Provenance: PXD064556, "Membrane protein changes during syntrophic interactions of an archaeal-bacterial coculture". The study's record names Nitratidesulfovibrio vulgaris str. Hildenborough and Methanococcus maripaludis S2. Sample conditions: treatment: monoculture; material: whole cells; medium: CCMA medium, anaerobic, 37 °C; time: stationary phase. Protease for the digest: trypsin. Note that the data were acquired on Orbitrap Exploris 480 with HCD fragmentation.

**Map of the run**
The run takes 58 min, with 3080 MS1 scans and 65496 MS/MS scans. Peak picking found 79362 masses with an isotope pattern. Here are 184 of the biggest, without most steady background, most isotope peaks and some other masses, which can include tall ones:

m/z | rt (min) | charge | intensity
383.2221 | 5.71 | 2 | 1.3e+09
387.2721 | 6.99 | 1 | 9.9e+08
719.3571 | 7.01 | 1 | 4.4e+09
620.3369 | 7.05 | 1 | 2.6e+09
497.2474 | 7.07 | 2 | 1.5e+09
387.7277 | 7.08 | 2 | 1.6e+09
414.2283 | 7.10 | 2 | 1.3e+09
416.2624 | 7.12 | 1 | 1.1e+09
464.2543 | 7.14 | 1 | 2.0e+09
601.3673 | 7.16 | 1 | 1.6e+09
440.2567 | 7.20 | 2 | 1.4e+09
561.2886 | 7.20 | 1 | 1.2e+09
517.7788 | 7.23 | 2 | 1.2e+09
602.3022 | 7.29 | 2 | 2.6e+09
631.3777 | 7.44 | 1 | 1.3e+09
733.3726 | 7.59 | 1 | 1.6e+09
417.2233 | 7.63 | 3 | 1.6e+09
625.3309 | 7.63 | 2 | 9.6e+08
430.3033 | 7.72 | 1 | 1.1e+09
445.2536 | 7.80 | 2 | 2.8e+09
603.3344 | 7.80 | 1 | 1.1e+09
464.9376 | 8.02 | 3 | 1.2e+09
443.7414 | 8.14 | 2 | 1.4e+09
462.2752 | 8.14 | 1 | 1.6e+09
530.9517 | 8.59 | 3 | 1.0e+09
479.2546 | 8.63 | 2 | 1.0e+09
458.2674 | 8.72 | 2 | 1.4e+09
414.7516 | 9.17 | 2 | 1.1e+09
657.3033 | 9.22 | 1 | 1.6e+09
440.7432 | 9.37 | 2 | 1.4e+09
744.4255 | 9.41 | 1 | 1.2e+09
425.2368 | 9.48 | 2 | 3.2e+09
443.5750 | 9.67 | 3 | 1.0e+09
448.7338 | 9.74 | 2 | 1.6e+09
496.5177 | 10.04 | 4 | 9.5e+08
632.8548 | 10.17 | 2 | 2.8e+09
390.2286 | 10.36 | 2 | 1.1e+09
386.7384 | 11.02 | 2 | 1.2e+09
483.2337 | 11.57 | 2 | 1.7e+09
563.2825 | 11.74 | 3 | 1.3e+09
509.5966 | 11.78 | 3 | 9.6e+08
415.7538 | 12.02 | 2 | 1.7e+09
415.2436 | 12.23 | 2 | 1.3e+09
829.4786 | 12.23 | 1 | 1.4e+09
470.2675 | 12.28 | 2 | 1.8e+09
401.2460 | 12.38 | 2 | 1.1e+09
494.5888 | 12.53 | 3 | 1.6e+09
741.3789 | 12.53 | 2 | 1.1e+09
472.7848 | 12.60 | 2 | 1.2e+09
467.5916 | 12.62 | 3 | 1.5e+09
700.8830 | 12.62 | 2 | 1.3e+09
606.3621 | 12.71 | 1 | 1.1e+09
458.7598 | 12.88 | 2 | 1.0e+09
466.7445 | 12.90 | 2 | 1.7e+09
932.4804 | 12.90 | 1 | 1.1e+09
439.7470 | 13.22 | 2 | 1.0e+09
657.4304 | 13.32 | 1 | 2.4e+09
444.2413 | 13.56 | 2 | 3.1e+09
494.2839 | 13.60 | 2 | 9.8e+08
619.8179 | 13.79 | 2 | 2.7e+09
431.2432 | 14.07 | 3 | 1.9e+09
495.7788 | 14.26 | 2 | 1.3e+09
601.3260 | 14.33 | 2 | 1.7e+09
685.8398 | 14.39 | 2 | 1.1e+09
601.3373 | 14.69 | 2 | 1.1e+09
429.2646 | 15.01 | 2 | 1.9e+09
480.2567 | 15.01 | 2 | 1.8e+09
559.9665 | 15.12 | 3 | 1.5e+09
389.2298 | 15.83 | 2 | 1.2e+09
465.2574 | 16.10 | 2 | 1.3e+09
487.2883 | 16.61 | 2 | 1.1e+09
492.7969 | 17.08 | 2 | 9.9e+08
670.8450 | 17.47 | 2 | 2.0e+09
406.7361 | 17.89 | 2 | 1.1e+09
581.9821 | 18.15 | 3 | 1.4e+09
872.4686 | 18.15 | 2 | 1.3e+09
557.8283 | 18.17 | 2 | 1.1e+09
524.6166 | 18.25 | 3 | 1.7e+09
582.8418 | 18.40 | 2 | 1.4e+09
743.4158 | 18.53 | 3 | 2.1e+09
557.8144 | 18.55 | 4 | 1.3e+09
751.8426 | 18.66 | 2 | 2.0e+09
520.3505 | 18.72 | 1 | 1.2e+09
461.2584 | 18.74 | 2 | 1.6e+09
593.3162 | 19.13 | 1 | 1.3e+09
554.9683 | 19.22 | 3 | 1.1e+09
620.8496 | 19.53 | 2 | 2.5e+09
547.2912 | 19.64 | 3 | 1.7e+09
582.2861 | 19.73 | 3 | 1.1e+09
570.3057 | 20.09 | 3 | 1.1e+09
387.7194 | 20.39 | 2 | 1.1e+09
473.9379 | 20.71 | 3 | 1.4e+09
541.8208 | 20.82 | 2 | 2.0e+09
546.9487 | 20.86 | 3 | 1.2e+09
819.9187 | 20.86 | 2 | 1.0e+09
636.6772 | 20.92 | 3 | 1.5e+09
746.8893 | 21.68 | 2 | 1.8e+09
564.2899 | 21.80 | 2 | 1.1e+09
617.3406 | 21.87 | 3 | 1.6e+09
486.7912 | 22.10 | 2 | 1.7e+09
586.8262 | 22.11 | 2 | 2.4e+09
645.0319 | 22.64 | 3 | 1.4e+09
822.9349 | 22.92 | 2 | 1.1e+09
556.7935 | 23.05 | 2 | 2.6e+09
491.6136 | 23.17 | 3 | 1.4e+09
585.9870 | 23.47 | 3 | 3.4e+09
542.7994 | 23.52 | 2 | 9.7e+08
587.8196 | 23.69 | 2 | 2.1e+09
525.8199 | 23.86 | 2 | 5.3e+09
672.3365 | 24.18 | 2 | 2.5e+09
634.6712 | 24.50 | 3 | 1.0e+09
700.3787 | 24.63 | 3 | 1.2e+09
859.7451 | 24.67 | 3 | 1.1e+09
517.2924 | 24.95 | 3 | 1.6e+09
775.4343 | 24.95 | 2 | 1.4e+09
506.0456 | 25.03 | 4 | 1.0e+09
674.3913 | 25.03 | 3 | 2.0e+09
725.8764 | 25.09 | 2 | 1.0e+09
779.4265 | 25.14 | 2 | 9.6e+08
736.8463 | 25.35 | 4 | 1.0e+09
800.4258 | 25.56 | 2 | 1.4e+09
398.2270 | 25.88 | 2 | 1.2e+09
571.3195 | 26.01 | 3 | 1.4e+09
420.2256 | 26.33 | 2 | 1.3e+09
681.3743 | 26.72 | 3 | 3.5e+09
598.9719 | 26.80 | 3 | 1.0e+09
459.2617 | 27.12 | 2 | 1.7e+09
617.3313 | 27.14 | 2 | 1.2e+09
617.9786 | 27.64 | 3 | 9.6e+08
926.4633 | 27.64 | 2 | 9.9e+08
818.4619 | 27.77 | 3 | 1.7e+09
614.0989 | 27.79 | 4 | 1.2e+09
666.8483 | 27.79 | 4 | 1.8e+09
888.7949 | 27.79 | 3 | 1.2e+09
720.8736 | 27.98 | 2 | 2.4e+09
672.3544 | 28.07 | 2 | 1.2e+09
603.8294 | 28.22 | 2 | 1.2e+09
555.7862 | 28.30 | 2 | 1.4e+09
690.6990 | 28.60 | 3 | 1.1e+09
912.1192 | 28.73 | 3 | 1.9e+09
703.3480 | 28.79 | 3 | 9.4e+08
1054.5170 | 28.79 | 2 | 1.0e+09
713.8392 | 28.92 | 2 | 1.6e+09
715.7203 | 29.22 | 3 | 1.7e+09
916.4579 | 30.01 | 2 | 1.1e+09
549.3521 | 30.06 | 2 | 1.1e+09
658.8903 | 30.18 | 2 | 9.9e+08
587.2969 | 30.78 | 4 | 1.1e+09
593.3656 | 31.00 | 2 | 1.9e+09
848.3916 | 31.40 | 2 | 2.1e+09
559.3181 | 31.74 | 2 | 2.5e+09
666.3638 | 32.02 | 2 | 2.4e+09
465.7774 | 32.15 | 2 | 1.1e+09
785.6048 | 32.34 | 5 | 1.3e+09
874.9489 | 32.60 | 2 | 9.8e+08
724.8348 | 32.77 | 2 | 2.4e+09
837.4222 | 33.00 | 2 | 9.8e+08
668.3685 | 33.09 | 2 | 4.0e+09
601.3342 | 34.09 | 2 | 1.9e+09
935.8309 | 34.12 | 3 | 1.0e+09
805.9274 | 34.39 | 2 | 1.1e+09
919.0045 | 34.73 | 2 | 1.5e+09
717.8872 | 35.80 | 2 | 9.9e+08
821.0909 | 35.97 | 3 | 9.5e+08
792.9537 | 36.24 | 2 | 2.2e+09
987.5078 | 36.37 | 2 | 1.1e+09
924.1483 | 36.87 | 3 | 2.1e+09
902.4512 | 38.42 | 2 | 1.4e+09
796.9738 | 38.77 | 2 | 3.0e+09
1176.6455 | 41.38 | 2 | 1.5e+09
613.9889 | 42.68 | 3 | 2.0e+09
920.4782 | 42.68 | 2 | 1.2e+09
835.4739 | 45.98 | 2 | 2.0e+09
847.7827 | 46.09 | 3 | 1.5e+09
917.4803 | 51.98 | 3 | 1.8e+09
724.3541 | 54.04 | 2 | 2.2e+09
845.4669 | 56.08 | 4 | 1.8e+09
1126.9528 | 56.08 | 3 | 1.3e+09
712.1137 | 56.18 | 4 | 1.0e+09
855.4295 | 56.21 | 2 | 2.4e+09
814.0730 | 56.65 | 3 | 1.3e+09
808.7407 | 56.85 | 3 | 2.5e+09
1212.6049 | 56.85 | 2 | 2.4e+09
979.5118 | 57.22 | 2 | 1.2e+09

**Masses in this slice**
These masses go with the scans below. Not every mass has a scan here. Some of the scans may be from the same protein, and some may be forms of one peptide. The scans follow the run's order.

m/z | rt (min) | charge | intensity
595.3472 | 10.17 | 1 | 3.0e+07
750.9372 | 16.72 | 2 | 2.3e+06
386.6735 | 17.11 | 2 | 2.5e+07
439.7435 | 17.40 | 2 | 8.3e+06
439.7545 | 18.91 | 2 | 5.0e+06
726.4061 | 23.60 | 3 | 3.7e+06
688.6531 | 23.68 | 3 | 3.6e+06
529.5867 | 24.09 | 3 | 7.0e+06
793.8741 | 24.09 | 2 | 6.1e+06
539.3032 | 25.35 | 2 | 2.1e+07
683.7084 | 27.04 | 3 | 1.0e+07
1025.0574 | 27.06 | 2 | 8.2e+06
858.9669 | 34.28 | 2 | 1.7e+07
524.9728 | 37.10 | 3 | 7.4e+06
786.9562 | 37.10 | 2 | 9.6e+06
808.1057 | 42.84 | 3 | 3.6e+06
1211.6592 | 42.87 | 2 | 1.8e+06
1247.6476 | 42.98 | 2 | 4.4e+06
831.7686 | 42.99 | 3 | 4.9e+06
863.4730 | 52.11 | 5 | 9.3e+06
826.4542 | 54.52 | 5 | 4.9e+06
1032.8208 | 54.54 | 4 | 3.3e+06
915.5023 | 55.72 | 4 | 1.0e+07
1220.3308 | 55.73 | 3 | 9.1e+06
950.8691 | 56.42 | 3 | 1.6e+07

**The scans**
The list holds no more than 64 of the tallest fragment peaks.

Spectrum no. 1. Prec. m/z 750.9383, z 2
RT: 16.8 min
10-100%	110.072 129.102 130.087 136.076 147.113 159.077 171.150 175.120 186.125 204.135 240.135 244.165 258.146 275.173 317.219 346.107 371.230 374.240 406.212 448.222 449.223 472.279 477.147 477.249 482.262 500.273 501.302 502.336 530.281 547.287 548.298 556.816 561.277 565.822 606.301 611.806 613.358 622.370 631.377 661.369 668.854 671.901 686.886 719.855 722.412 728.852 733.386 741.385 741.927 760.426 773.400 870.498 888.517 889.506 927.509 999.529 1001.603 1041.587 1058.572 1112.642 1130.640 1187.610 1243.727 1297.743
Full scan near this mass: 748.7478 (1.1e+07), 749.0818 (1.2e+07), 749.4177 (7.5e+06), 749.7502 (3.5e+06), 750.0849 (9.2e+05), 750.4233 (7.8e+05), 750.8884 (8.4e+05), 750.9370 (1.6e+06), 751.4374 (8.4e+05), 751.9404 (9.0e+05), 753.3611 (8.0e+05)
Hits:
1. GTVLELKEEKGLGK, 99%
Protein: Probable translation initiation factor IF-2 (infB, Q6M0I6)
Ion assignments: 129.102 [y1-H2O] | 130.087 [y1-NH3] | 147.113 [y1] | 159.077 [b2] | 186.125 [y2-H2O] | 204.135 [y2] | 240.135 [b3-H2O] | 258.146 [b3] | 317.219 [y3] | 371.230 [b4] | 374.240 [y4] | 472.279 [a5] | 482.262 [b5-H2O] | 500.273 [b5] | 501.302 [y9++] | 502.336 [y5] | 556.816 [y10-H2O++] | 565.822 [y10++] | 613.358 [b6] | 622.370 [y11++] | 631.377 [y6] | 671.901 [y12++] | 741.927 [prec-H2O++] | 760.426 [y7] | 870.498 [b8] | 888.517 [y8] | 999.529 [b9] | 1001.603 [y9] | 1112.642 [y10-H2O] | 1130.640 [y10] | 1243.727 [y11] | 1297.743 [b12]

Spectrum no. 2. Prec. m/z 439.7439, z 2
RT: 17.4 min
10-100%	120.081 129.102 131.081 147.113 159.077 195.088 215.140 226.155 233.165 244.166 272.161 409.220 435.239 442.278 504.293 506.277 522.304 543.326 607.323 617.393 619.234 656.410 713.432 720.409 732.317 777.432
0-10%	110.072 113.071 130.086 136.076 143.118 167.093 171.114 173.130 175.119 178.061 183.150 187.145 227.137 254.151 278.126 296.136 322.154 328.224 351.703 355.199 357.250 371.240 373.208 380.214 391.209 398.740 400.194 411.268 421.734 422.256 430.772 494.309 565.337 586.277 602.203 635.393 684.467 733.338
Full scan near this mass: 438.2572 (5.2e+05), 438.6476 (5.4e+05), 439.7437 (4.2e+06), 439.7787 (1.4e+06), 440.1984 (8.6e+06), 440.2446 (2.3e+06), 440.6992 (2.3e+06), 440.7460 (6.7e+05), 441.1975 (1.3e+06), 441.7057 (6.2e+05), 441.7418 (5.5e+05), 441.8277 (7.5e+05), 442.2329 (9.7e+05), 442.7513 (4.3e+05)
Hits:
1. TGLTALM[Oxidation]R, 99%
Protein: Acetolactate synthase small subunit (ilvN, Q6LZH7)
Ion assignments: 131.081 [a2] | 159.077 [b2] | 175.119 [y1] | 244.166 [a3] | 254.151 [b3-H2O] | 272.161 [b3] | 322.154 [y2] | 351.703 [y6-H2O++] | 355.199 [b4-H2O] | 371.240 [y3-CH4SO] | 373.208 [b4] | 380.214 [y7-H2O++] | 435.239 [y3] | 442.278 [y4-CH4SO] | 506.277 [y4] | 543.326 [y5-CH4SO] | 607.323 [y5] | 656.410 [y6-CH4SO] | 713.432 [y7-CH4SO] | 720.409 [y6] | 777.432 [y7]

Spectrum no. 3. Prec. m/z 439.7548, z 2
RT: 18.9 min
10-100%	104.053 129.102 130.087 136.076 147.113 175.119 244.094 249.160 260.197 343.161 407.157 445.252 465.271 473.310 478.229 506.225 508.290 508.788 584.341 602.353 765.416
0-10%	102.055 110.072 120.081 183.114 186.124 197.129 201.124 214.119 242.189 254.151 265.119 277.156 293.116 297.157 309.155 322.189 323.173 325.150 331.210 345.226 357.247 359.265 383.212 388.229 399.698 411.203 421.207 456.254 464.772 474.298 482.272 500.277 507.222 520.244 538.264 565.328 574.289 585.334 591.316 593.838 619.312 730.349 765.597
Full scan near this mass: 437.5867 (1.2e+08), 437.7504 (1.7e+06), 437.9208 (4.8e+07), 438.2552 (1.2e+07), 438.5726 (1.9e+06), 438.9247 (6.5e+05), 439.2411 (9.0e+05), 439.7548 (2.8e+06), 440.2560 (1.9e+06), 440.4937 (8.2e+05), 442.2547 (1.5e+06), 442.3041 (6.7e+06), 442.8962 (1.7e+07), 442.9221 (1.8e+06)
Hits:
1. LYENVIK, 99%
Protein: Probable translation initiation factor IF-2 (infB, Q6M0I6)
Ion assignments: 102.055 [immonium E] | 129.102 [y1-H2O] | 130.087 [y1-NH3] | 136.076 [immonium Y] | 147.113 [y1] | 186.124 [int. NV-CO] | 214.119 [int. NV] | 242.189 [y2-H2O] | 244.094 [int. EN] | 249.160 [a2] | 260.197 [y2] | 265.119 [int. YE-CO] | 277.156 [b2] | 293.116 [int. YE] | 325.150 [int. ENV-H2O] | 343.161 [int. ENV] | 359.265 [y3] | 383.212 [y6++] | 407.157 [int. YEN] | 473.310 [y4] | 506.225 [int. YENV] | 520.244 [b4] | 584.341 [y5-H2O] | 591.316 [a5] | 602.353 [y5] | 619.312 [b5] | 765.416 [y6]

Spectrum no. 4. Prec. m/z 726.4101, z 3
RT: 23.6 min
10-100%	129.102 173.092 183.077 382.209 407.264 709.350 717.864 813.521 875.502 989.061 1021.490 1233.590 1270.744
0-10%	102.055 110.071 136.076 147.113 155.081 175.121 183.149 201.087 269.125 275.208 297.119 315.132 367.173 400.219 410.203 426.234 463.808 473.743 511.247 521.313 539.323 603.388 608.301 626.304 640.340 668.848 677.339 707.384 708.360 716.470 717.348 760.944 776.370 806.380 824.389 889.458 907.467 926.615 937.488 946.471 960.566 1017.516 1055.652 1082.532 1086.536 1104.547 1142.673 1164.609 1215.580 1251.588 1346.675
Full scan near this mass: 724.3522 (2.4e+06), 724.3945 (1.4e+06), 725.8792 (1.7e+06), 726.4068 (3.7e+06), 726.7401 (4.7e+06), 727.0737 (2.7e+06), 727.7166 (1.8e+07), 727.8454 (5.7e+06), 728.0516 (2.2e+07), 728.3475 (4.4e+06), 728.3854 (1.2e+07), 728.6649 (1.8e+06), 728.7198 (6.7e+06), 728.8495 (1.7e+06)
Hits:
1. EAGGITQHIGASEIPINTIKK, 90%
Protein: Probable translation initiation factor IF-2 (infB, Q6M0I6)
Ion assignments: 102.055 [a1] | 110.071 [immonium H] | 129.102 [y1-H2O] | 147.113 [y1] | 173.092 [a2] | 183.077 [b2-H2O] | 201.087 [b2] | 275.208 [y2] | 297.119 [b4-H2O] | 315.132 [b4] | 367.173 [int. TQH] | 400.219 [int. GITQ] | 407.264 [y7++] | 410.203 [b5-H2O] | 426.234 [int. PINT] | 463.808 [y8++] | 473.743 [b10-H2O++] | 511.247 [b6-H2O] | 539.323 [int. PINTI] | 603.388 [y5] | 626.304 [b13++] | 716.470 [y6] | 760.944 [y14++] | 776.370 [b8-H2O] | 813.521 [y7] | 875.502 [y16++] | 889.458 [b9-H2O] | 907.467 [b9] | 926.615 [y8] | 946.471 [b10-H2O] | 960.566 [y18++] | 989.061 [y19++] | 1017.516 [b11-H2O] | 1055.652 [y9] | 1104.547 [b12-H2O] | 1142.673 [y10] | 1233.590 [b13-H2O] | 1251.588 [b13] | 1270.744 [y12] | 1346.675 [b14-H2O]

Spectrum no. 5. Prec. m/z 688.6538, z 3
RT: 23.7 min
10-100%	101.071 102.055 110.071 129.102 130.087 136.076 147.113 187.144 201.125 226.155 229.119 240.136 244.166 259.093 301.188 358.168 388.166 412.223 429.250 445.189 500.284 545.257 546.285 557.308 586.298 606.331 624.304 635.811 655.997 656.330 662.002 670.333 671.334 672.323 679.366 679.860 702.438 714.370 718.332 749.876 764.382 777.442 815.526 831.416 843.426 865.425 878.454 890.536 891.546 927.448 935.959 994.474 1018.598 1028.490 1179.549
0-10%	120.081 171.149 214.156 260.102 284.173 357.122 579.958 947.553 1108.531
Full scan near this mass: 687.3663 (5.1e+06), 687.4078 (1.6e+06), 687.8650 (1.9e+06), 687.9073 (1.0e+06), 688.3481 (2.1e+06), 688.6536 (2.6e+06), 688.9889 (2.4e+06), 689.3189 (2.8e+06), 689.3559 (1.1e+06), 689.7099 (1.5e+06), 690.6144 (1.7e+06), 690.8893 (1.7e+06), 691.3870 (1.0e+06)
Hits: unknown

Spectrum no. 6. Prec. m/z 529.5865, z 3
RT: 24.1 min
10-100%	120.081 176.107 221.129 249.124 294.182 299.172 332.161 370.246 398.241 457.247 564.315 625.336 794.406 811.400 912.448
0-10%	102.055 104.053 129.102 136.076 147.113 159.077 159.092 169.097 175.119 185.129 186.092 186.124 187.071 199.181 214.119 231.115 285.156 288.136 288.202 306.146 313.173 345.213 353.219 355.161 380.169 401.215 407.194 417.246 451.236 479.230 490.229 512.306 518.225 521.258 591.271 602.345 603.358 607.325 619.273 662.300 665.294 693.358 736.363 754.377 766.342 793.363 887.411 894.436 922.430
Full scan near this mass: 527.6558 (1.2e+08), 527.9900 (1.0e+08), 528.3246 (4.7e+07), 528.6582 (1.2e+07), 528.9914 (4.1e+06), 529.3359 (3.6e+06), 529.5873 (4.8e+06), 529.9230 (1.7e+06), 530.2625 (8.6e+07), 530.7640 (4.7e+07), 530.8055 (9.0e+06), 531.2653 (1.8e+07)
Hits:
1. NQHPNAMTEFEIR, 99%
Protein: Probable translation initiation factor IF-2 (infB, Q6M0I6)
Ion assignments: 102.055 [immonium E] | 104.053 [immonium M] | 120.081 [immonium F] | 175.119 [y1] | 288.202 [y2] | 380.169 [b3] | 417.246 [y3] | 490.229 [y8-NH3++] | 564.315 [y4] | 591.271 [b5] | 662.300 [b6] | 693.358 [y5] | 794.406 [y6]
Likely co-fragmented peptide: FTGEPAYFK/2 at m/z 530.26, with 147.113 [y1] | 249.124 [b2] | 294.182 [y2] | 306.146 [b3] | 457.247 [y3] | 625.336 [y5] | 754.377 [y6] | 766.342 [b7] | 811.400 [y7] | 912.448 [y8]

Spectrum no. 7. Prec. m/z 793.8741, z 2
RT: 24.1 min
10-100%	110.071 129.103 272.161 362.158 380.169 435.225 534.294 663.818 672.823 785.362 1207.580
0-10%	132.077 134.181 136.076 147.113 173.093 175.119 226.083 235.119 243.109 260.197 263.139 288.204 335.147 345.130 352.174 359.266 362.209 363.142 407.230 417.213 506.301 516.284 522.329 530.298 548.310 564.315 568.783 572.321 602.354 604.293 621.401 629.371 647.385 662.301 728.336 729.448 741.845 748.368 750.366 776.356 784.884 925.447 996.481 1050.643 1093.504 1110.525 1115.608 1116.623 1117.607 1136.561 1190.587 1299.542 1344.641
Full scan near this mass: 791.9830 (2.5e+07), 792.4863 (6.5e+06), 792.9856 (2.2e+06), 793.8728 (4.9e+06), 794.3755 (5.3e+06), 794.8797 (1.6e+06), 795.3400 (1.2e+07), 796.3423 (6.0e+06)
The same neutral mass as scan 6, in a different charge state and at about the same time. The peaks in common include scan 6's b3, b6, y1, y2 and y4.
Hits:
1. NQHPNAMTEFEIR, 99%
Protein: Probable translation initiation factor IF-2 (infB, Q6M0I6)
Ion assignments: 110.071 [immonium H] | 175.119 [y1] | 226.083 [b2-NH3] | 235.119 [int. HP] | 243.109 [b2] | 288.204 [y2] | 352.174 [a3] | 362.158 [b3-H2O] | 363.142 [b3-NH3] | 380.169 [b3] | 564.315 [y4] | 604.293 [y10++] | 662.301 [b6] | 663.818 [y11-H2O++] | 672.823 [y11++] | 728.336 [y12-NH3++] | 785.362 [prec-NH3++] | 925.447 [y7] | 996.481 [y8] | 1093.504 [y9-NH3] | 1110.525 [y9] | 1207.580 [y10] | 1299.542 [b11] | 1344.641 [y11]

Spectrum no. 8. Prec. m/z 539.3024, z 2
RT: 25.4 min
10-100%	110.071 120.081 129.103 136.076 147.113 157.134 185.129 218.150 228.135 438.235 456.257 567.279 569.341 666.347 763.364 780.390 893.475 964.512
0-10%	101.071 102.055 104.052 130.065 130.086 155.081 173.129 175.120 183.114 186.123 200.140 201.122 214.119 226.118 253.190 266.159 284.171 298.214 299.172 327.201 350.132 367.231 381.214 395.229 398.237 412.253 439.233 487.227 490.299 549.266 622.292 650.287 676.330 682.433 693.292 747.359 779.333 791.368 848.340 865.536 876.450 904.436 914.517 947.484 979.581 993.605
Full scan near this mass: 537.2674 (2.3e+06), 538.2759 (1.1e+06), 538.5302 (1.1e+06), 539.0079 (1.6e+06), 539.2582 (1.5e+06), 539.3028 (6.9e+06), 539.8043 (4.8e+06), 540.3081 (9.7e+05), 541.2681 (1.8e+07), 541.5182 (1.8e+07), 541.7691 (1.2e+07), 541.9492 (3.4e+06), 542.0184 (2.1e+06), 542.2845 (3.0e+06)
Hits:
1. LALNVEGYAK, 99%
Protein: Probable translation initiation factor IF-2 (infB, Q6M0I6)
Ion assignments: 102.055 [immonium E] | 129.103 [y1-H2O] | 130.086 [y1-NH3] | 136.076 [immonium Y] | 147.113 [y1] | 157.134 [a2] | 185.129 [b2] | 186.123 [int. NV-CO] | 200.140 [y2-H2O] | 201.122 [y2-NH3] | 214.119 [int. NV] | 218.150 [y2] | 228.135 [int. LN] | 298.214 [b3] | 299.172 [int. ALN] | 327.201 [int. LNV] | 381.214 [y3] | 395.229 [b4-NH3] | 398.237 [int. ALNV] | 412.253 [b4] | 438.235 [y4] | 549.266 [y5-H2O] | 567.279 [y5] | 666.347 [y6] | 763.364 [y7-NH3] | 780.390 [y7] | 876.450 [y8-NH3] | 893.475 [y8] | 947.484 [y9-NH3] | 964.512 [y9]

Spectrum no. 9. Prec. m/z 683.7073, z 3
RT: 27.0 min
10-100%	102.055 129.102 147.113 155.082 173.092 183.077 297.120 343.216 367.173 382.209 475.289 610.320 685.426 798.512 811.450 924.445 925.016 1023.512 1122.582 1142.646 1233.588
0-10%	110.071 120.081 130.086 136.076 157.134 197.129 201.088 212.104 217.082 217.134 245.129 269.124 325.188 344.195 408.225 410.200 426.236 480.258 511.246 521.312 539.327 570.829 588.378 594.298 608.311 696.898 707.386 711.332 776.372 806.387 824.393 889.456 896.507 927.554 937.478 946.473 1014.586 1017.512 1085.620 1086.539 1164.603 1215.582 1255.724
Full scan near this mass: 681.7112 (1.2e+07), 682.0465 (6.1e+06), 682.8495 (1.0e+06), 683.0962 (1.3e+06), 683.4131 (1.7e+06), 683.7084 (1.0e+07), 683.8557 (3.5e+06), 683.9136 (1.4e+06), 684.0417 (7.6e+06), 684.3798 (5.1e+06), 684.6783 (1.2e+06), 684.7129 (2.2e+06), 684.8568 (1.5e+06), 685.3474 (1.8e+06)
Relative to scan 4, the neutral mass is about 128.11 Da lighter. Recurring here: that scan's b2 and y1. Shifted by that mass, divided by the ion's charge: scan 4's y5 to 475.289 (y4 here), y7 to 685.426 (y6 here), y7++ to 343.216 (y6++ here), y8 to 798.512 (y7 here), y9 to 927.554 (y8 here).
Hits:
1. EAGGITQHIGASEIPINTIK, 99%
Protein: Probable translation initiation factor IF-2 (infB, Q6M0I6)
Ion assignments: 102.055 [a1] | 110.071 [immonium H] | 129.102 [y1-H2O] | 130.086 [y1-NH3] | 147.113 [y1] | 173.092 [a2] | 183.077 [b2-H2O] | 201.088 [b2] | 217.082 [int. SE] | 297.120 [b4-H2O] | 325.188 [int. PIN] | 343.216 [y6++] | 367.173 [int. TQH] | 410.200 [b5-H2O] | 426.236 [int. PINT] | 475.289 [y4] | 480.258 [int. ITQH] | 588.378 [y5] | 685.426 [y6] | 696.898 [y13++] | 776.372 [b8-H2O] | 798.512 [y7] | 811.450 [y15++] | 889.456 [b9-H2O] | 896.507 [y17++] | 925.016 [y18++] | 927.554 [y8] | 946.473 [b10-H2O] | 1014.586 [y9] | 1017.512 [b11-H2O] | 1085.620 [y10] | 1142.646 [y11] | 1233.588 [b13-H2O] | 1255.724 [y12]

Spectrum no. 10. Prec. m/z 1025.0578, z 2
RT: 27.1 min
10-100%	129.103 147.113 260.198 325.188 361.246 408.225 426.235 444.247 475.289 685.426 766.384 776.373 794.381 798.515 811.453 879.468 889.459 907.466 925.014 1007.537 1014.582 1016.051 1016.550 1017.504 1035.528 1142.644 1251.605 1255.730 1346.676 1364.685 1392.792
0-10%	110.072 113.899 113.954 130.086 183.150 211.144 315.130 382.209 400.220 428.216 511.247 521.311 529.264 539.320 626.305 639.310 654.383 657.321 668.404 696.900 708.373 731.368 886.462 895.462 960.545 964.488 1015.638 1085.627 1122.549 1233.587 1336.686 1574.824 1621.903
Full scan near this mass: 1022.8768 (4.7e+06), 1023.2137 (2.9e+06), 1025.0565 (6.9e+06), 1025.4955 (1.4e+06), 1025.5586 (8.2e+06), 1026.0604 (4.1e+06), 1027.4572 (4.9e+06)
The same neutral mass as scan 9, at another charge and at about the same time. Recurring here: scan 9's y7, y9, y10, y11, y12, y13++, y15++ and y18++.
Hits:
1. EAGGITQHIGASEIPINTIK, 99%
Protein: Probable translation initiation factor IF-2 (infB, Q6M0I6)
Ion assignments: 110.072 [immonium H] | 129.103 [y1-H2O] | 130.086 [y1-NH3] | 147.113 [y1] | 183.150 [int. IP-CO] | 211.144 [int. IP] | 260.198 [y2] | 315.130 [b4] | 325.188 [int. PIN] | 361.246 [y3] | 400.220 [a5] | 426.235 [int. PINT] | 428.216 [b5] | 475.289 [y4] | 511.247 [b6-H2O] | 529.264 [b6] | 539.320 [int. PINTI] | 626.305 [b13++] | 639.310 [b7-H2O] | 657.321 [b7] | 668.404 [y6-NH3] | 685.426 [y6] | 696.900 [y13++] | 731.368 [b15++] | 766.384 [a8] | 776.373 [b8-H2O] | 794.381 [b8] | 798.515 [y7] | 811.453 [y15++] | 879.468 [a9] | 886.462 [b18-H2O++] | 889.459 [b9-H2O] | 895.462 [b18++] | 907.466 [b9] | 925.014 [y18++] | 960.545 [y19++] | 964.488 [b10] | 1007.537 [a11] | 1014.582 [y9] | 1016.051 [prec-H2O++] | 1016.550 [prec-NH3++] | 1017.504 [b11-H2O] | 1035.528 [b11] | 1085.627 [y10] | 1122.549 [b12] | 1142.644 [y11] | 1233.587 [b13-H2O] | 1251.605 [b13] | 1255.730 [y12] | 1336.686 [a14] | 1346.676 [b14-H2O] | 1364.685 [b14] | 1392.792 [y13] | 1574.824 [b16] | 1621.903 [y15]

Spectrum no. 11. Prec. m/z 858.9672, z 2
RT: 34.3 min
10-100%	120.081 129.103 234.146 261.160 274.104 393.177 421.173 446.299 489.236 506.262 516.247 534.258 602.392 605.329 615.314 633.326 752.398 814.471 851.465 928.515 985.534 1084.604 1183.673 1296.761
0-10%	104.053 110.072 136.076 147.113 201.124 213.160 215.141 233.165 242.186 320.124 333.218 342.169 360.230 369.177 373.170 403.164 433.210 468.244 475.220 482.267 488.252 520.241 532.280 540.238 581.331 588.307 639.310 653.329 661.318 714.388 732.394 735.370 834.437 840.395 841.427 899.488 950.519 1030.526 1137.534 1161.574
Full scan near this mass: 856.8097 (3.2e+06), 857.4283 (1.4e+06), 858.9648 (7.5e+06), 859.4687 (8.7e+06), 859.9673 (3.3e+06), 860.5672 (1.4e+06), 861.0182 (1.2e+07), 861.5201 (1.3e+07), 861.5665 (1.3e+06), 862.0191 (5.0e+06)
Hits:
1. TGDFLVVGNPDGVLVSK, 99%
Protein: Probable translation initiation factor IF-2 (infB, Q6M0I6)
Ion assignments: 120.081 [immonium F] | 129.103 [y1-H2O] | 147.113 [y1] | 213.160 [int. LV] | 233.165 [int. FL-CO] | 234.146 [y2] | 261.160 [int. FL] | 274.104 [b3] | 320.124 [int. GDF] | 333.218 [y3] | 360.230 [int. FLV] | 369.177 [int. PDGV] | 393.177 [a4] | 403.164 [b4-H2O] | 421.173 [b4] | 433.210 [int. GDFL] | 446.299 [y4] | 482.267 [int. PDGVL] | 506.262 [a5] | 516.247 [b5-H2O] | 534.258 [b5] | 581.331 [int. PDGVLV] | 602.392 [y6] | 605.329 [a6] | 615.314 [b6-H2O] | 633.326 [b6] | 714.388 [b7-H2O] | 732.394 [b7] | 814.471 [y8] | 928.515 [y9] | 985.534 [y10] | 1084.604 [y11] | 1183.673 [y12] | 1296.761 [y13]

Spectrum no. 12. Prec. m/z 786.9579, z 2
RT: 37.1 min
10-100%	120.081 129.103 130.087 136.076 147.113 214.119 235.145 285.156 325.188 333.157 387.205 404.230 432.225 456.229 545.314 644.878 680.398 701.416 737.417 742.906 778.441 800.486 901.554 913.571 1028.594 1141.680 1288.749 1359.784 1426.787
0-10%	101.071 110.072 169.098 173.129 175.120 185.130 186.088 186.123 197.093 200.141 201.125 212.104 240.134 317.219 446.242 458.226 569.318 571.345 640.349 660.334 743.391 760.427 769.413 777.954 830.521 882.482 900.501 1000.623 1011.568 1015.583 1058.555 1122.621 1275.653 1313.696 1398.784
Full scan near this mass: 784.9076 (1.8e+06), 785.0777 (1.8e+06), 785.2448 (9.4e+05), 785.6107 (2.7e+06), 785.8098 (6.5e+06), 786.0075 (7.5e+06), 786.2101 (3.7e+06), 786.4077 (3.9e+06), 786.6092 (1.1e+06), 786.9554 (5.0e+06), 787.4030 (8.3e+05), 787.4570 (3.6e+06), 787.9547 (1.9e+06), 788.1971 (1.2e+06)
Hits:
1. VNAFLDLVRPMGIK, 99%
Protein: Acetolactate synthase small subunit (ilvN, Q6LZH7)
Ion assignments: 120.081 [immonium F] | 129.103 [y1-H2O] | 130.087 [y1-NH3] | 147.113 [y1] | 186.088 [int. NA] | 186.123 [a2] | 197.093 [b2-NH3] | 214.119 [b2] | 285.156 [b3] | 317.219 [y3] | 333.157 [int. NAF] | 404.230 [a4] | 432.225 [b4] | 446.242 [int. NAFL] | 545.314 [b5] | 571.345 [y10++] | 644.878 [y11++] | 660.334 [b6] | 680.398 [y12++] | 701.416 [y6] | 737.417 [y13++] | 777.954 [prec-H2O++] | 778.441 [prec-NH3++] | 800.486 [y7] | 913.571 [y8] | 1011.568 [b9-NH3] | 1028.594 [b9] | 1141.680 [y10] | 1288.749 [y11] | 1313.696 [b12] | 1359.784 [y12] | 1426.787 [b13]

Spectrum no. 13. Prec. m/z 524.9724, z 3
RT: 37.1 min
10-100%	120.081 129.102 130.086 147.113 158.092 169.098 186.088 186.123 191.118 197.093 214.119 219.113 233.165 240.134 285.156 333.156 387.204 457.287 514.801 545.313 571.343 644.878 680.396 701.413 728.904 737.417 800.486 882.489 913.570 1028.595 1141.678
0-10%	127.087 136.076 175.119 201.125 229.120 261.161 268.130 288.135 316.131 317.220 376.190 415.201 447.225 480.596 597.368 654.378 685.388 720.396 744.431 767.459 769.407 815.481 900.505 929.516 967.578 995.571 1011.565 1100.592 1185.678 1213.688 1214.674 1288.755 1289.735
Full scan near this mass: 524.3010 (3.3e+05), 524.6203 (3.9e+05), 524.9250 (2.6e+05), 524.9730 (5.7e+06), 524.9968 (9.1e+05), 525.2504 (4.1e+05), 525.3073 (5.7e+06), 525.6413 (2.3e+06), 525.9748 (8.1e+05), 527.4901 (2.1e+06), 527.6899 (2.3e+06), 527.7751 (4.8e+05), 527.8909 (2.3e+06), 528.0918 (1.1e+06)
Same neutral mass as scan 12, in a different charge state and at about the same time. The peaks in common include that scan's y7, y8, y10, y10++, y11, y11++, y12++ and y13++.
Hits:
1. VNAFLDLVRPMGIK, 99%
Protein: Acetolactate synthase small subunit (ilvN, Q6LZH7)
Ion assignments: 120.081 [immonium F] | 129.102 [y1-H2O] | 130.086 [y1-NH3] | 147.113 [y1] | 158.092 [int. NA-CO] | 186.088 [int. NA] | 186.123 [a2] | 191.118 [int. AF-CO] | 197.093 [b2-NH3] | 201.125 [int. LD-CO] | 214.119 [b2] | 219.113 [int. AF] | 229.120 [int. LD] | 233.165 [int. FL-CO] | 261.161 [int. FL] | 268.130 [b3-NH3] | 285.156 [b3] | 317.220 [y3] | 333.156 [int. NAF] | 376.190 [int. FLD] | 415.201 [b4-NH3] | 447.225 [int. AFLD] | 457.287 [y8++] | 514.801 [b9++] | 545.313 [b5] | 571.343 [y10++] | 644.878 [y11++] | 680.396 [y12++] | 701.413 [y6] | 728.904 [y13-NH3++] | 737.417 [y13++] | 800.486 [y7] | 913.570 [y8] | 1011.565 [b9-NH3] | 1028.595 [b9] | 1141.678 [y10] | 1288.755 [y11]

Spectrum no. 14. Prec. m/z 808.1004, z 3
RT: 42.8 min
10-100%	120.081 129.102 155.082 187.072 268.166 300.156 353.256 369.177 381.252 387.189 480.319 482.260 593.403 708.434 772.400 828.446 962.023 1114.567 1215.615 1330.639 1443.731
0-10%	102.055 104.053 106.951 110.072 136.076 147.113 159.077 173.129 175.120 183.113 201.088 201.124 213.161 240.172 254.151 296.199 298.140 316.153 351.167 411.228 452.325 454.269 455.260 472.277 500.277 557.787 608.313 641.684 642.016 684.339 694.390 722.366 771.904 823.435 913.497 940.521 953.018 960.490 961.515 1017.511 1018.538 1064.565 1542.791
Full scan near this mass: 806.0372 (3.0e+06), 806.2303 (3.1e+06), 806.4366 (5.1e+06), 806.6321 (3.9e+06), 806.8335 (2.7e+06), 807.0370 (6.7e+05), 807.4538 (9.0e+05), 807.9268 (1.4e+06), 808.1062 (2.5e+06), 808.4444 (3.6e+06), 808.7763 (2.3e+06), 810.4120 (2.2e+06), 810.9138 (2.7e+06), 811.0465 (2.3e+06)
Hits:
1. ADLSIPGILVIDTPGHEAFTSLR, 90%
Protein: Probable translation initiation factor IF-2 (infB, Q6M0I6)
Ion assignments: 102.055 [immonium E] | 110.072 [immonium H] | 120.081 [immonium F] | 155.082 [int. PG] | 159.077 [a2] | 173.129 [int. LS-CO] | 175.120 [y1] | 183.113 [int. LS-H2O] | 187.072 [b2] | 201.088 [int. EA] | 201.124 [int. LS] | 213.161 [int. LV] | 268.166 [int. IPG] | 298.140 [int. DLS-H2O] | 300.156 [b3] | 316.153 [int. DLS] | 369.177 [b4-H2O] | 381.252 [int. IPGI] | 387.189 [b4] | 472.277 [a5] | 480.319 [int. PGILV] | 482.260 [b5-H2O] | 500.277 [b5] | 557.787 [y10++] | 593.403 [int. PGILVI] | 608.313 [y11++] | 694.390 [y6] | 722.366 [y13++] | 771.904 [y14++] | 772.400 [y14++ M+1] | 823.435 [y7] | 828.446 [y15++] | 913.497 [y17++] | 953.018 [y18-H2O++] | 960.490 [y8] | 962.023 [y18++] | 1017.511 [y9] | 1114.567 [y10] | 1215.615 [y11] | 1330.639 [y12] | 1443.731 [y13] | 1542.791 [y14]

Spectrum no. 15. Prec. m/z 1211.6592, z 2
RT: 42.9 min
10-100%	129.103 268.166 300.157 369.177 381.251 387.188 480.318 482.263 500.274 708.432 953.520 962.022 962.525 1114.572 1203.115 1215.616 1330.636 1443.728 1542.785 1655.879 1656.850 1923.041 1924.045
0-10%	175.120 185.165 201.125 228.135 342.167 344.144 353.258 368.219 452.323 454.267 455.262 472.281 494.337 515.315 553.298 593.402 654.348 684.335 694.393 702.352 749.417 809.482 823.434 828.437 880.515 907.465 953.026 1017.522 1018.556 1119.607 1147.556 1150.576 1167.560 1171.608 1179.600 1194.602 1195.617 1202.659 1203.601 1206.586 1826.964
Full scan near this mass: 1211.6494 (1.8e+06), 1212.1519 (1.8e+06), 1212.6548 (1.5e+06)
The same neutral mass as scan 14, at another charge and at about the same time. The peaks in common include that scan's y9, y10, y11, y12, y13, y14, y15++ and y18++.
Hits:
1. ADLSIPGILVIDTPGHEAFTSLR, 99%
Protein: Probable translation initiation factor IF-2 (infB, Q6M0I6)
Ion assignments: 175.120 [y1] | 201.125 [int. LS] | 268.166 [int. IPG] | 300.157 [b3] | 369.177 [b4-H2O] | 381.251 [int. IPGI] | 387.188 [b4] | 472.281 [a5] | 480.318 [int. PGILV] | 482.263 [b5-H2O] | 500.274 [b5] | 593.402 [int. PGILVI] | 654.348 [b7] | 694.393 [y6] | 749.417 [b8-H2O] | 823.434 [y7] | 828.437 [y15++] | 880.515 [b9] | 953.026 [y18-H2O++] | 953.520 [y18-NH3++] | 962.022 [y18++] | 962.525 [y18++ M+1] | 1017.522 [y9] | 1018.556 [y19++] | 1114.572 [y10] | 1202.659 [prec-H2O++] | 1215.616 [y11] | 1330.636 [y12] | 1443.728 [y13] | 1542.785 [y14] | 1655.879 [y15] | 1923.041 [y18] | 1924.045 [y18 M+1]

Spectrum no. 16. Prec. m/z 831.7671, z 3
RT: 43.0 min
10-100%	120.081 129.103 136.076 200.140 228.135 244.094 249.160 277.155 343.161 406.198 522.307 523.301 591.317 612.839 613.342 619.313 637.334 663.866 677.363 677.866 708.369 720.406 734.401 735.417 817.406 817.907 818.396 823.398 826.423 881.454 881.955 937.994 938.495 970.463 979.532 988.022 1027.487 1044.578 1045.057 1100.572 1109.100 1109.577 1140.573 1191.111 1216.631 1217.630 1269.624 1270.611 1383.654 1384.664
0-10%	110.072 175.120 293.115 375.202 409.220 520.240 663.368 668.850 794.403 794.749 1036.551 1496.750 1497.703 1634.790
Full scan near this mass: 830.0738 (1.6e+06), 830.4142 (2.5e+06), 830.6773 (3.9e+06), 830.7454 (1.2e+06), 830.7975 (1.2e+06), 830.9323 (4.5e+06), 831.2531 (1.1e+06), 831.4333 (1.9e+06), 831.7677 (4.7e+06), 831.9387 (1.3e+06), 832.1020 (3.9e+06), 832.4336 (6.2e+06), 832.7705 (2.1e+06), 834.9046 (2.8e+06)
Compared with scan 3, the neutral mass is about 1614.78 Da heavier. The peaks in common include that scan's b2, b4 and b5.
Hits:
1. LYENVIKHLNELGFDADLFSR, 99%
Protein: Probable translation initiation factor IF-2 (infB, Q6M0I6)
Ion assignments: 110.072 [immonium H] | 120.081 [immonium F] | 136.076 [immonium Y] | 175.120 [y1] | 200.140 [int. LN-CO] | 228.135 [int. LN] | 244.094 [int. EN] | 249.160 [a2] | 277.155 [b2] | 293.115 [int. YE] | 343.161 [int. ENV] | 406.198 [b3] | 409.220 [y3] | 520.240 [b4] | 522.307 [y4] | 591.317 [a5] | 612.839 [b10++] | 613.342 [b10++ M+1] | 619.313 [b5] | 637.334 [y5] | 668.850 [b11-NH3++] | 677.363 [b11++] | 708.369 [y6] | 817.406 [y14++] | 817.907 [y14++ M+1] | 823.398 [y7] | 881.454 [y15++] | 881.955 [y15++ M+1] | 937.994 [y16++] | 970.463 [y8] | 979.532 [b8-H2O] | 1027.487 [y9] | 1100.572 [y19-NH3++] | 1140.573 [y10] | 1269.624 [y11] | 1383.654 [y12] | 1384.664 [y12 M+1] | 1496.750 [y13]

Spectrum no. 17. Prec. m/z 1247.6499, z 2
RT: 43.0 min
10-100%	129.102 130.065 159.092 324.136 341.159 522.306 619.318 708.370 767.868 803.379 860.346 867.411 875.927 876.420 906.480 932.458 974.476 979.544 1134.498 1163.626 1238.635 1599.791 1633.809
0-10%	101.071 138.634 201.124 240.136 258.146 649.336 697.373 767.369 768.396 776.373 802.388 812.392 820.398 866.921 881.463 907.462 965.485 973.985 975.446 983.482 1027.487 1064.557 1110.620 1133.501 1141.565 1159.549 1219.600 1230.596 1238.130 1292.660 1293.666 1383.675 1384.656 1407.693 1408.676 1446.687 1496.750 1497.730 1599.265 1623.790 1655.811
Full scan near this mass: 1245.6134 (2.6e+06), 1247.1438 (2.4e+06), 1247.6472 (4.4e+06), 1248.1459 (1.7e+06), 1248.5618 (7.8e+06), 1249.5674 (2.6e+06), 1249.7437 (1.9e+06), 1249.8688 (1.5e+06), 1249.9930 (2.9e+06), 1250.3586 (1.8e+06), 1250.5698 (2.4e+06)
Hits:
1. LYENVIKHLNELGFDADLFSR as its M+1 isotope, 90%
Protein: Probable translation initiation factor IF-2 (infB, Q6M0I6)
Ion assignments: 522.306 [y4] | 619.318 [b5] | 708.370 [y6] | 881.463 [y15++] | 979.544 [b8-H2O] | 1027.487 [y9] | 1110.620 [b9] | 1238.130 [prec-H2O++] | 1238.635 [prec-NH3++] | 1383.675 [y12] | 1496.750 [y13] | 1633.809 [y14]

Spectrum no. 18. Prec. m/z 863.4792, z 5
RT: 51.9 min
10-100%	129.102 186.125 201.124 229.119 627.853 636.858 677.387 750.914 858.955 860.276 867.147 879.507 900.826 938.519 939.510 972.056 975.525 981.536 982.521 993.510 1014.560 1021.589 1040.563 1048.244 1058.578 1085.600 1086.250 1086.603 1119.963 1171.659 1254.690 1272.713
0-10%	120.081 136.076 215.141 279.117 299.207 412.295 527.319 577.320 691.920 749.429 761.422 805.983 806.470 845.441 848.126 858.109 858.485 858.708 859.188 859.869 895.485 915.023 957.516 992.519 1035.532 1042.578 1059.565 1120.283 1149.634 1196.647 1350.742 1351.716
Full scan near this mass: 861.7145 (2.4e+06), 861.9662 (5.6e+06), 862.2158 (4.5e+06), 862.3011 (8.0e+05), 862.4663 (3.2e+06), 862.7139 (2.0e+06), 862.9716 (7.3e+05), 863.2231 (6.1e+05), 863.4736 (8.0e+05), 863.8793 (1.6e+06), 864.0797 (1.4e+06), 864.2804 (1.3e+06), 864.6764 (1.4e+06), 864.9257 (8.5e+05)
Hits:
1. GKIIDLSTETLTVEITGDEQKVNAFLDLVRPMGIKEIAR, 99%
Protein: Acetolactate synthase small subunit (ilvN, Q6LZH7)
Ion assignments: 120.081 [immonium F] | 186.125 [b2] | 201.124 [int. LS] | 215.141 [int. TL] | 229.119 [int. ID] | 299.207 [b3] | 412.295 [b4] | 527.319 [b5] | 577.320 [b11-H2O++] | 627.853 [b12-H2O++] | 636.858 [b12++] | 677.387 [b13-H2O++] | 691.920 [y12++] | 749.429 [y13++] | 750.914 [b14++] | 805.983 [y14++] | 848.126 [y22+++] | 859.869 [prec-H2O^5] | 867.147 [y23+++] | 879.507 [y15++] | 900.826 [y24+++] | 915.023 [y16++] | 938.519 [y25+++] | 939.510 [b26+++] | 957.516 [b9] | 972.056 [y17++] | 981.536 [y26+++] | 1014.560 [y9] | 1021.589 [y18++] | 1040.563 [b10-H2O] | 1048.244 [y28+++] | 1058.578 [b10] | 1171.659 [b11] | 1254.690 [b12-H2O] | 1272.713 [b12] | 1350.742 [y24++]

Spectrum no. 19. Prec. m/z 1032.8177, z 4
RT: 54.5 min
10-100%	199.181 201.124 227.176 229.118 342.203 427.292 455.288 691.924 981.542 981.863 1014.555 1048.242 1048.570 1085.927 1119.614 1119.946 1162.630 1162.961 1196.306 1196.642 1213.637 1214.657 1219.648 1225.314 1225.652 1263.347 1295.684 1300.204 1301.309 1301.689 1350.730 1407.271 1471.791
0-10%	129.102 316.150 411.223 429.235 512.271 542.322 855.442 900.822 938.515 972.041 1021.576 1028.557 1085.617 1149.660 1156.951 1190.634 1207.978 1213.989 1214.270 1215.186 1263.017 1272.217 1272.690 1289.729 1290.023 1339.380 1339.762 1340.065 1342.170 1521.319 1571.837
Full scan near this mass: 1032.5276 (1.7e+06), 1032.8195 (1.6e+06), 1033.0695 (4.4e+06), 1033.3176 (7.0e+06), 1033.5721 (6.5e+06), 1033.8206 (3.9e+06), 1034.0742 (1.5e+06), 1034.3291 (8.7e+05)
Relative to scan 18, this peptide measures about 185.12 Da lighter. Recurring here: that scan's y12++, y17++, y18++, y24++, y24+++, y25+++, y26+++ and y28+++. Shifted by that mass: that scan's b4 to 227.176 (b2 here), b5 to 342.203 (b3 here).
Hits:
1. IIDLSTETLTVEITGDEQKVNAFLDLVRPMGIKEIAR, 99%
Protein: Acetolactate synthase small subunit (ilvN, Q6LZH7)
Ion assignments: 199.181 [a2] | 201.124 [int. LS] | 227.176 [b2] | 229.118 [int. ID] | 316.150 [int. DLS] | 342.203 [b3] | 427.292 [a4] | 429.235 [int. IDLS] | 455.288 [b4] | 542.322 [b5] | 691.924 [y12++] | 855.442 [b8-H2O] | 900.822 [y24+++] | 938.515 [y25+++] | 972.041 [y17++] | 981.542 [y26+++] | 1014.555 [y27+++] | 1021.576 [y18++] | 1028.557 [prec-NH3++++] | 1048.242 [y28+++] | 1048.570 [y28+++ M+1] | 1085.617 [y19++] | 1085.927 [y29+++] | 1119.614 [y30+++] | 1119.946 [y30+++ M+1] | 1149.660 [y20++] | 1162.630 [y31+++] | 1162.961 [y31+++ M+1] | 1196.306 [y32+++] | 1196.642 [y32+++ M+1] | 1225.314 [y33+++] | 1225.652 [y33+++ M+1] | 1263.017 [y34+++] | 1263.347 [y34+++ M+1] | 1300.204 [y23++] | 1350.730 [y24++] | 1407.271 [y25++] | 1471.791 [y26++] | 1521.319 [y27++] | 1571.837 [y28++]

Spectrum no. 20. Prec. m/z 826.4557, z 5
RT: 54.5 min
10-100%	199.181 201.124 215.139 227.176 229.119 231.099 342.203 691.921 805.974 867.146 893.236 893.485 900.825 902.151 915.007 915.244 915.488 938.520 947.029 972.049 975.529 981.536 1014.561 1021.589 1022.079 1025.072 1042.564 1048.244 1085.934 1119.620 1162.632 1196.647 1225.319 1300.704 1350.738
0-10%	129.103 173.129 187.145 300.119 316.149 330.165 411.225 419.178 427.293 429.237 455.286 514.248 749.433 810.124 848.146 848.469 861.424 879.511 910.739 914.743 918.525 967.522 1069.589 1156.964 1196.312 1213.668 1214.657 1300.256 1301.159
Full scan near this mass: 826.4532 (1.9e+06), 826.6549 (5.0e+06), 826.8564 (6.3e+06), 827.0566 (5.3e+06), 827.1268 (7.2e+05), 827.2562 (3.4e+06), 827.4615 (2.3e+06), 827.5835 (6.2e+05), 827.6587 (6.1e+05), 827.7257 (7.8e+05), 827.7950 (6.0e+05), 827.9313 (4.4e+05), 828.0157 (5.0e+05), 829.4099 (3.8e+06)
Same neutral mass as scan 19, at another charge and at about the same time. Recurring here: that scan's y25+++, y26+++, y28+++, y29+++, y30+++, y31+++, y32+++ and y33+++.
Hits:
1. IIDLSTETLTVEITGDEQKVNAFLDLVRPMGIKEIAR, 99%
Protein: Acetolactate synthase small subunit (ilvN, Q6LZH7)
Ion assignments: 173.129 [int. LS-CO] | 187.145 [int. TL-CO] | 199.181 [a2] | 201.124 [int. LS] | 215.139 [int. TL] | 227.176 [b2] | 229.119 [int. ID] | 231.099 [int. TE] | 316.149 [int. DLS] | 330.165 [int. TVE] | 342.203 [b3] | 419.178 [int. STET] | 427.293 [a4] | 429.237 [int. IDLS] | 455.286 [b4] | 691.921 [y12++] | 749.433 [y13++] | 805.974 [y14++] | 848.146 [y22+++] | 867.146 [y23+++] | 879.511 [y15++] | 900.825 [y24+++] | 938.520 [y25+++] | 972.049 [y17++] | 981.536 [y26+++] | 1021.589 [y18++] | 1048.244 [y28+++] | 1069.589 [b10-H2O] | 1085.934 [y29+++] | 1119.620 [y30+++] | 1162.632 [y31+++] | 1196.312 [y32+++] | 1196.647 [y32+++ M+1] | 1225.319 [y33+++] | 1350.738 [y24++]

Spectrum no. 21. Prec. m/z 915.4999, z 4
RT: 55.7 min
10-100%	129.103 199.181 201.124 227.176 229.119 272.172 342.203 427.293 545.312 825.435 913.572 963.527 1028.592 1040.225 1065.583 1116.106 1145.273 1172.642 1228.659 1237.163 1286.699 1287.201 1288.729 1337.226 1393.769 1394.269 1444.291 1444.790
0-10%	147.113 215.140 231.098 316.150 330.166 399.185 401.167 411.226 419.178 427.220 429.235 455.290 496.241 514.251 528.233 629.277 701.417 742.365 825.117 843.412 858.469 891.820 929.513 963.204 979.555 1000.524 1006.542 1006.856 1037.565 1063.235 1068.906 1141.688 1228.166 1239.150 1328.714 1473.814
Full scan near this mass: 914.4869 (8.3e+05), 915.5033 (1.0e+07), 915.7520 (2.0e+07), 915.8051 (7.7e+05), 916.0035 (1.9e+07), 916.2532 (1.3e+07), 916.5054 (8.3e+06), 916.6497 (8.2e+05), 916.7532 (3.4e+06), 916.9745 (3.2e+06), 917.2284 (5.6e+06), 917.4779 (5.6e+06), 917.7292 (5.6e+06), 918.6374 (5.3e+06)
Relative to scan 19, the neutral mass is about 469.27 Da lighter. Recurring here: scan 19's b2, b3 and b4. Moved by the same mass, divided by the ion's charge: that scan's y23++ to 1065.583 (y19++ here), y24++ to 1116.106 (y20++ here), y25++ to 1172.642 (y21++ here), y26++ to 1237.163 (y22++ here), y26+++ to 825.117 (y22+++ here).
Hits:
1. IIDLSTETLTVEITGDEQKVNAFLDLVRPMGIK, 99%
Protein: Acetolactate synthase small subunit (ilvN, Q6LZH7)
Ion assignments: 129.103 [y1-H2O] | 147.113 [y1] | 199.181 [a2] | 201.124 [int. LS] | 215.140 [int. TL] | 227.176 [b2] | 229.119 [int. ID] | 231.098 [int. TE] | 316.150 [int. DLS] | 330.166 [int. TVE] | 342.203 [b3] | 419.178 [int. STET] | 427.293 [a4] | 429.235 [int. IDLS] | 455.290 [b4] | 545.312 [y5] | 701.417 [y6] | 825.117 [y22+++] | 891.820 [y24+++] | 913.572 [y8] | 929.513 [y25+++] | 963.204 [y26+++] | 979.555 [y17++] | 1028.592 [y9] | 1065.583 [y19++] | 1068.906 [y29+++] | 1116.106 [y20++] | 1141.688 [y10] | 1172.642 [y21++] | 1228.166 [y22-H2O++] | 1228.659 [y22-NH3++] | 1237.163 [y22++] | 1286.699 [y23++] | 1287.201 [y23++ M+1] | 1328.714 [y24-NH3++] | 1337.226 [y24++] | 1393.769 [y25++] | 1394.269 [y25++ M+1] | 1444.291 [y26++] | 1444.790 [y26++ M+1] | 1473.814 [y13]

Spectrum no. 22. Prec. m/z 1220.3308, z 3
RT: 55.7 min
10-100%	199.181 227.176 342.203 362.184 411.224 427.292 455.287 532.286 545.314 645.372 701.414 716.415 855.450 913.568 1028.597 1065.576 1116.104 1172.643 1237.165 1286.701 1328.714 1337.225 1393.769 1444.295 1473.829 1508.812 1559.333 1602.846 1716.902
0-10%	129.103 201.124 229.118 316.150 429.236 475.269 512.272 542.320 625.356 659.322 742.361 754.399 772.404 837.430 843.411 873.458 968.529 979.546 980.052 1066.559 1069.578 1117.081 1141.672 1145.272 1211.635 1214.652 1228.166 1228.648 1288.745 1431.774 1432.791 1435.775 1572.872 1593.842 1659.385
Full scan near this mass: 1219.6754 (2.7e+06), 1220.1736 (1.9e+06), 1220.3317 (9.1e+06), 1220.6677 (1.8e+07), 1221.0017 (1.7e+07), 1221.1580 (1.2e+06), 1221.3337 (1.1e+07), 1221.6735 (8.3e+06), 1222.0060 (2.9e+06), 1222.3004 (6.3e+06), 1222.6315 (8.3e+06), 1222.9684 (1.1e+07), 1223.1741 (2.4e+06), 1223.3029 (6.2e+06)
The same neutral mass as scan 21, at another charge and at about the same time. The peaks in common include that scan's y19++, y20++, y21++, y22++, y23++, y24++, y25++ and y26++.
Hits:
1. IIDLSTETLTVEITGDEQKVNAFLDLVRPMGIK, 99%
Protein: Acetolactate synthase small subunit (ilvN, Q6LZH7)
Ion assignments: 129.103 [y1-H2O] | 199.181 [a2] | 201.124 [int. LS] | 227.176 [b2] | 229.118 [int. ID] | 316.150 [int. DLS] | 342.203 [b3] | 427.292 [a4] | 429.236 [int. IDLS] | 455.287 [b4] | 542.320 [b5] | 545.314 [y5] | 625.356 [b6-H2O] | 701.414 [y6] | 754.399 [b7-H2O] | 772.404 [b7] | 855.450 [b8-H2O] | 873.458 [b8] | 913.568 [y8] | 968.529 [b9-H2O] | 979.546 [y17++] | 980.052 [y17++ M+1] | 1028.597 [y9] | 1065.576 [y19++] | 1069.578 [b10-H2O] | 1116.104 [y20++] | 1141.672 [y10] | 1172.643 [y21++] | 1214.652 [prec-NH3+++] | 1228.166 [y22-H2O++] | 1228.648 [y22-NH3++] | 1237.165 [y22++] | 1286.701 [y23++] | 1288.745 [y11] | 1328.714 [y24-NH3++] | 1337.225 [y24++] | 1393.769 [y25++] | 1435.775 [y26-NH3++] | 1444.295 [y26++] | 1473.829 [y13] | 1508.812 [y27++] | 1559.333 [y28++] | 1593.842 [y29-H2O++] | 1602.846 [y29++] | 1659.385 [y30++] | 1716.902 [y31++]

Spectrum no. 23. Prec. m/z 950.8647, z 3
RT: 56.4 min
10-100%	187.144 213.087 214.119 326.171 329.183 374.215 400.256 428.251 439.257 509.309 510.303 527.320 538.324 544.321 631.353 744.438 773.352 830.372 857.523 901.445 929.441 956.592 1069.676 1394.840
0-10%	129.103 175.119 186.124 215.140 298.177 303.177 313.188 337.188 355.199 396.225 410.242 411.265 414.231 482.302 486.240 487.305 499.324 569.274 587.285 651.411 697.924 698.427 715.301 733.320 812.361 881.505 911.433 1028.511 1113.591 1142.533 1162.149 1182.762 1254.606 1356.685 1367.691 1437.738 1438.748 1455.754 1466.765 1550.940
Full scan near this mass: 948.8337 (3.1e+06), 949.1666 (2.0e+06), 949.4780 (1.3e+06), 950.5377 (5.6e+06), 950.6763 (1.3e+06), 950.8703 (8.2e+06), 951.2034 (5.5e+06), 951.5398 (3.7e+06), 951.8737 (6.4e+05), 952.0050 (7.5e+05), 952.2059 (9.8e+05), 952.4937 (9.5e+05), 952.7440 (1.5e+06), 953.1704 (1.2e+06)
Hits:
1. TINVVPVSAMTGEGVPDLLVIISGLAQR as its M+1 isotope, 99%
Protein: Probable translation initiation factor IF-2 (infB, Q6M0I6)
Ion assignments: 175.119 [y1] | 186.124 [int. NV-CO] | 187.144 [a2] | 213.087 [int. PD] | 214.119 [int. NV] | 215.140 [b2] | 303.177 [y2] | 313.188 [int. NVV] | 326.171 [int. PDL] | 329.183 [b3] | 355.199 [int. PVSA] | 374.215 [y3] | 400.256 [a4] | 410.242 [b4-H2O] | 428.251 [b4] | 439.257 [int. PDLL] | 486.240 [int. PVSAM] | 487.305 [y4] | 499.324 [a5] | 509.309 [b5-H2O] | 527.320 [b5] | 538.324 [int. PDLLV] | 544.321 [y5] | 587.285 [int. PVSAMT] | 631.353 [y6] | 651.411 [int. PDLLVI] | 697.924 [y13++] | 698.427 [y13++ M+1] | 744.438 [y7] | 857.523 [y8] | 881.505 [b9] | 956.592 [y9] | 1069.676 [y10] | 1113.591 [b11] | 1162.149 [y23++] | 1182.762 [y11] | 1356.685 [b14] | 1394.840 [y13] | 1437.738 [b15-H2O] | 1438.748 [b15-H2O M+1] | 1455.754 [b15] | 1550.940 [y15]

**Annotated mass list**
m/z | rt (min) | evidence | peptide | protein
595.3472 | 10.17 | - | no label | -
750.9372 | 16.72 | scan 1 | GTVLELKEEKGLGK | infB
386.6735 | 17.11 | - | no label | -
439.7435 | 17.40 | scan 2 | TGLTALM[Oxidation]R | ilvN
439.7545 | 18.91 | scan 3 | LYENVIK | infB
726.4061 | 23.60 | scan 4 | EAGGITQHIGASEIPINTIKK | infB
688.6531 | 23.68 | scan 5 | no label | -
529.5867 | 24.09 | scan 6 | NQHPNAMTEFEIR | infB
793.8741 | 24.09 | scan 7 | NQHPNAMTEFEIR | infB
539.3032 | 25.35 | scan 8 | LALNVEGYAK | infB
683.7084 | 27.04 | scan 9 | EAGGITQHIGASEIPINTIK | infB
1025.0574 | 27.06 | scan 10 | EAGGITQHIGASEIPINTIK | infB
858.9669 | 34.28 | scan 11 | TGDFLVVGNPDGVLVSK | infB
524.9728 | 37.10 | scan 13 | VNAFLDLVRPMGIK | ilvN
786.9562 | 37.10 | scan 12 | VNAFLDLVRPMGIK | ilvN
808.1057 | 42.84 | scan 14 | ADLSIPGILVIDTPGHEAFTSLR | infB
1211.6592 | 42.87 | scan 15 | ADLSIPGILVIDTPGHEAFTSLR | infB
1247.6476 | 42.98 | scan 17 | LYENVIKHLNELGFDADLFSR as its M+1 isotope | infB
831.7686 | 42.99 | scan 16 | LYENVIKHLNELGFDADLFSR | infB
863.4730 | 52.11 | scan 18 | GKIIDLSTETLTVEITGDEQKVNAFLDLVRPMGIKEIAR | ilvN
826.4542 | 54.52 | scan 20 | IIDLSTETLTVEITGDEQKVNAFLDLVRPMGIKEIAR | ilvN
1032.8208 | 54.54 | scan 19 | IIDLSTETLTVEITGDEQKVNAFLDLVRPMGIKEIAR | ilvN
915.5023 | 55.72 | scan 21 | IIDLSTETLTVEITGDEQKVNAFLDLVRPMGIK | ilvN
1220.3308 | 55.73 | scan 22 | IIDLSTETLTVEITGDEQKVNAFLDLVRPMGIK | ilvN
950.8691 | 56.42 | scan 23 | TINVVPVSAMTGEGVPDLLVIISGLAQR as its M+1 isotope | infB

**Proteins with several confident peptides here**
- Scans 1, 3, 4, 6, 7, 8, 9, 10, 11, 14, 15, 16, 17 and 23: 10 peptides of Probable translation initiation factor IF-2 (infB, Q6M0I6). These scans cover residues 34-54, 65-87, 153-186, 193-220, 226-249 and 262-278 of its 598 residues.
- Scans 2, 12, 13, 18, 19, 20, 21 and 22: 5 peptides of Acetolactate synthase small subunit (ilvN, Q6LZH7). These scans cover residues 113-159 of its 169 residues.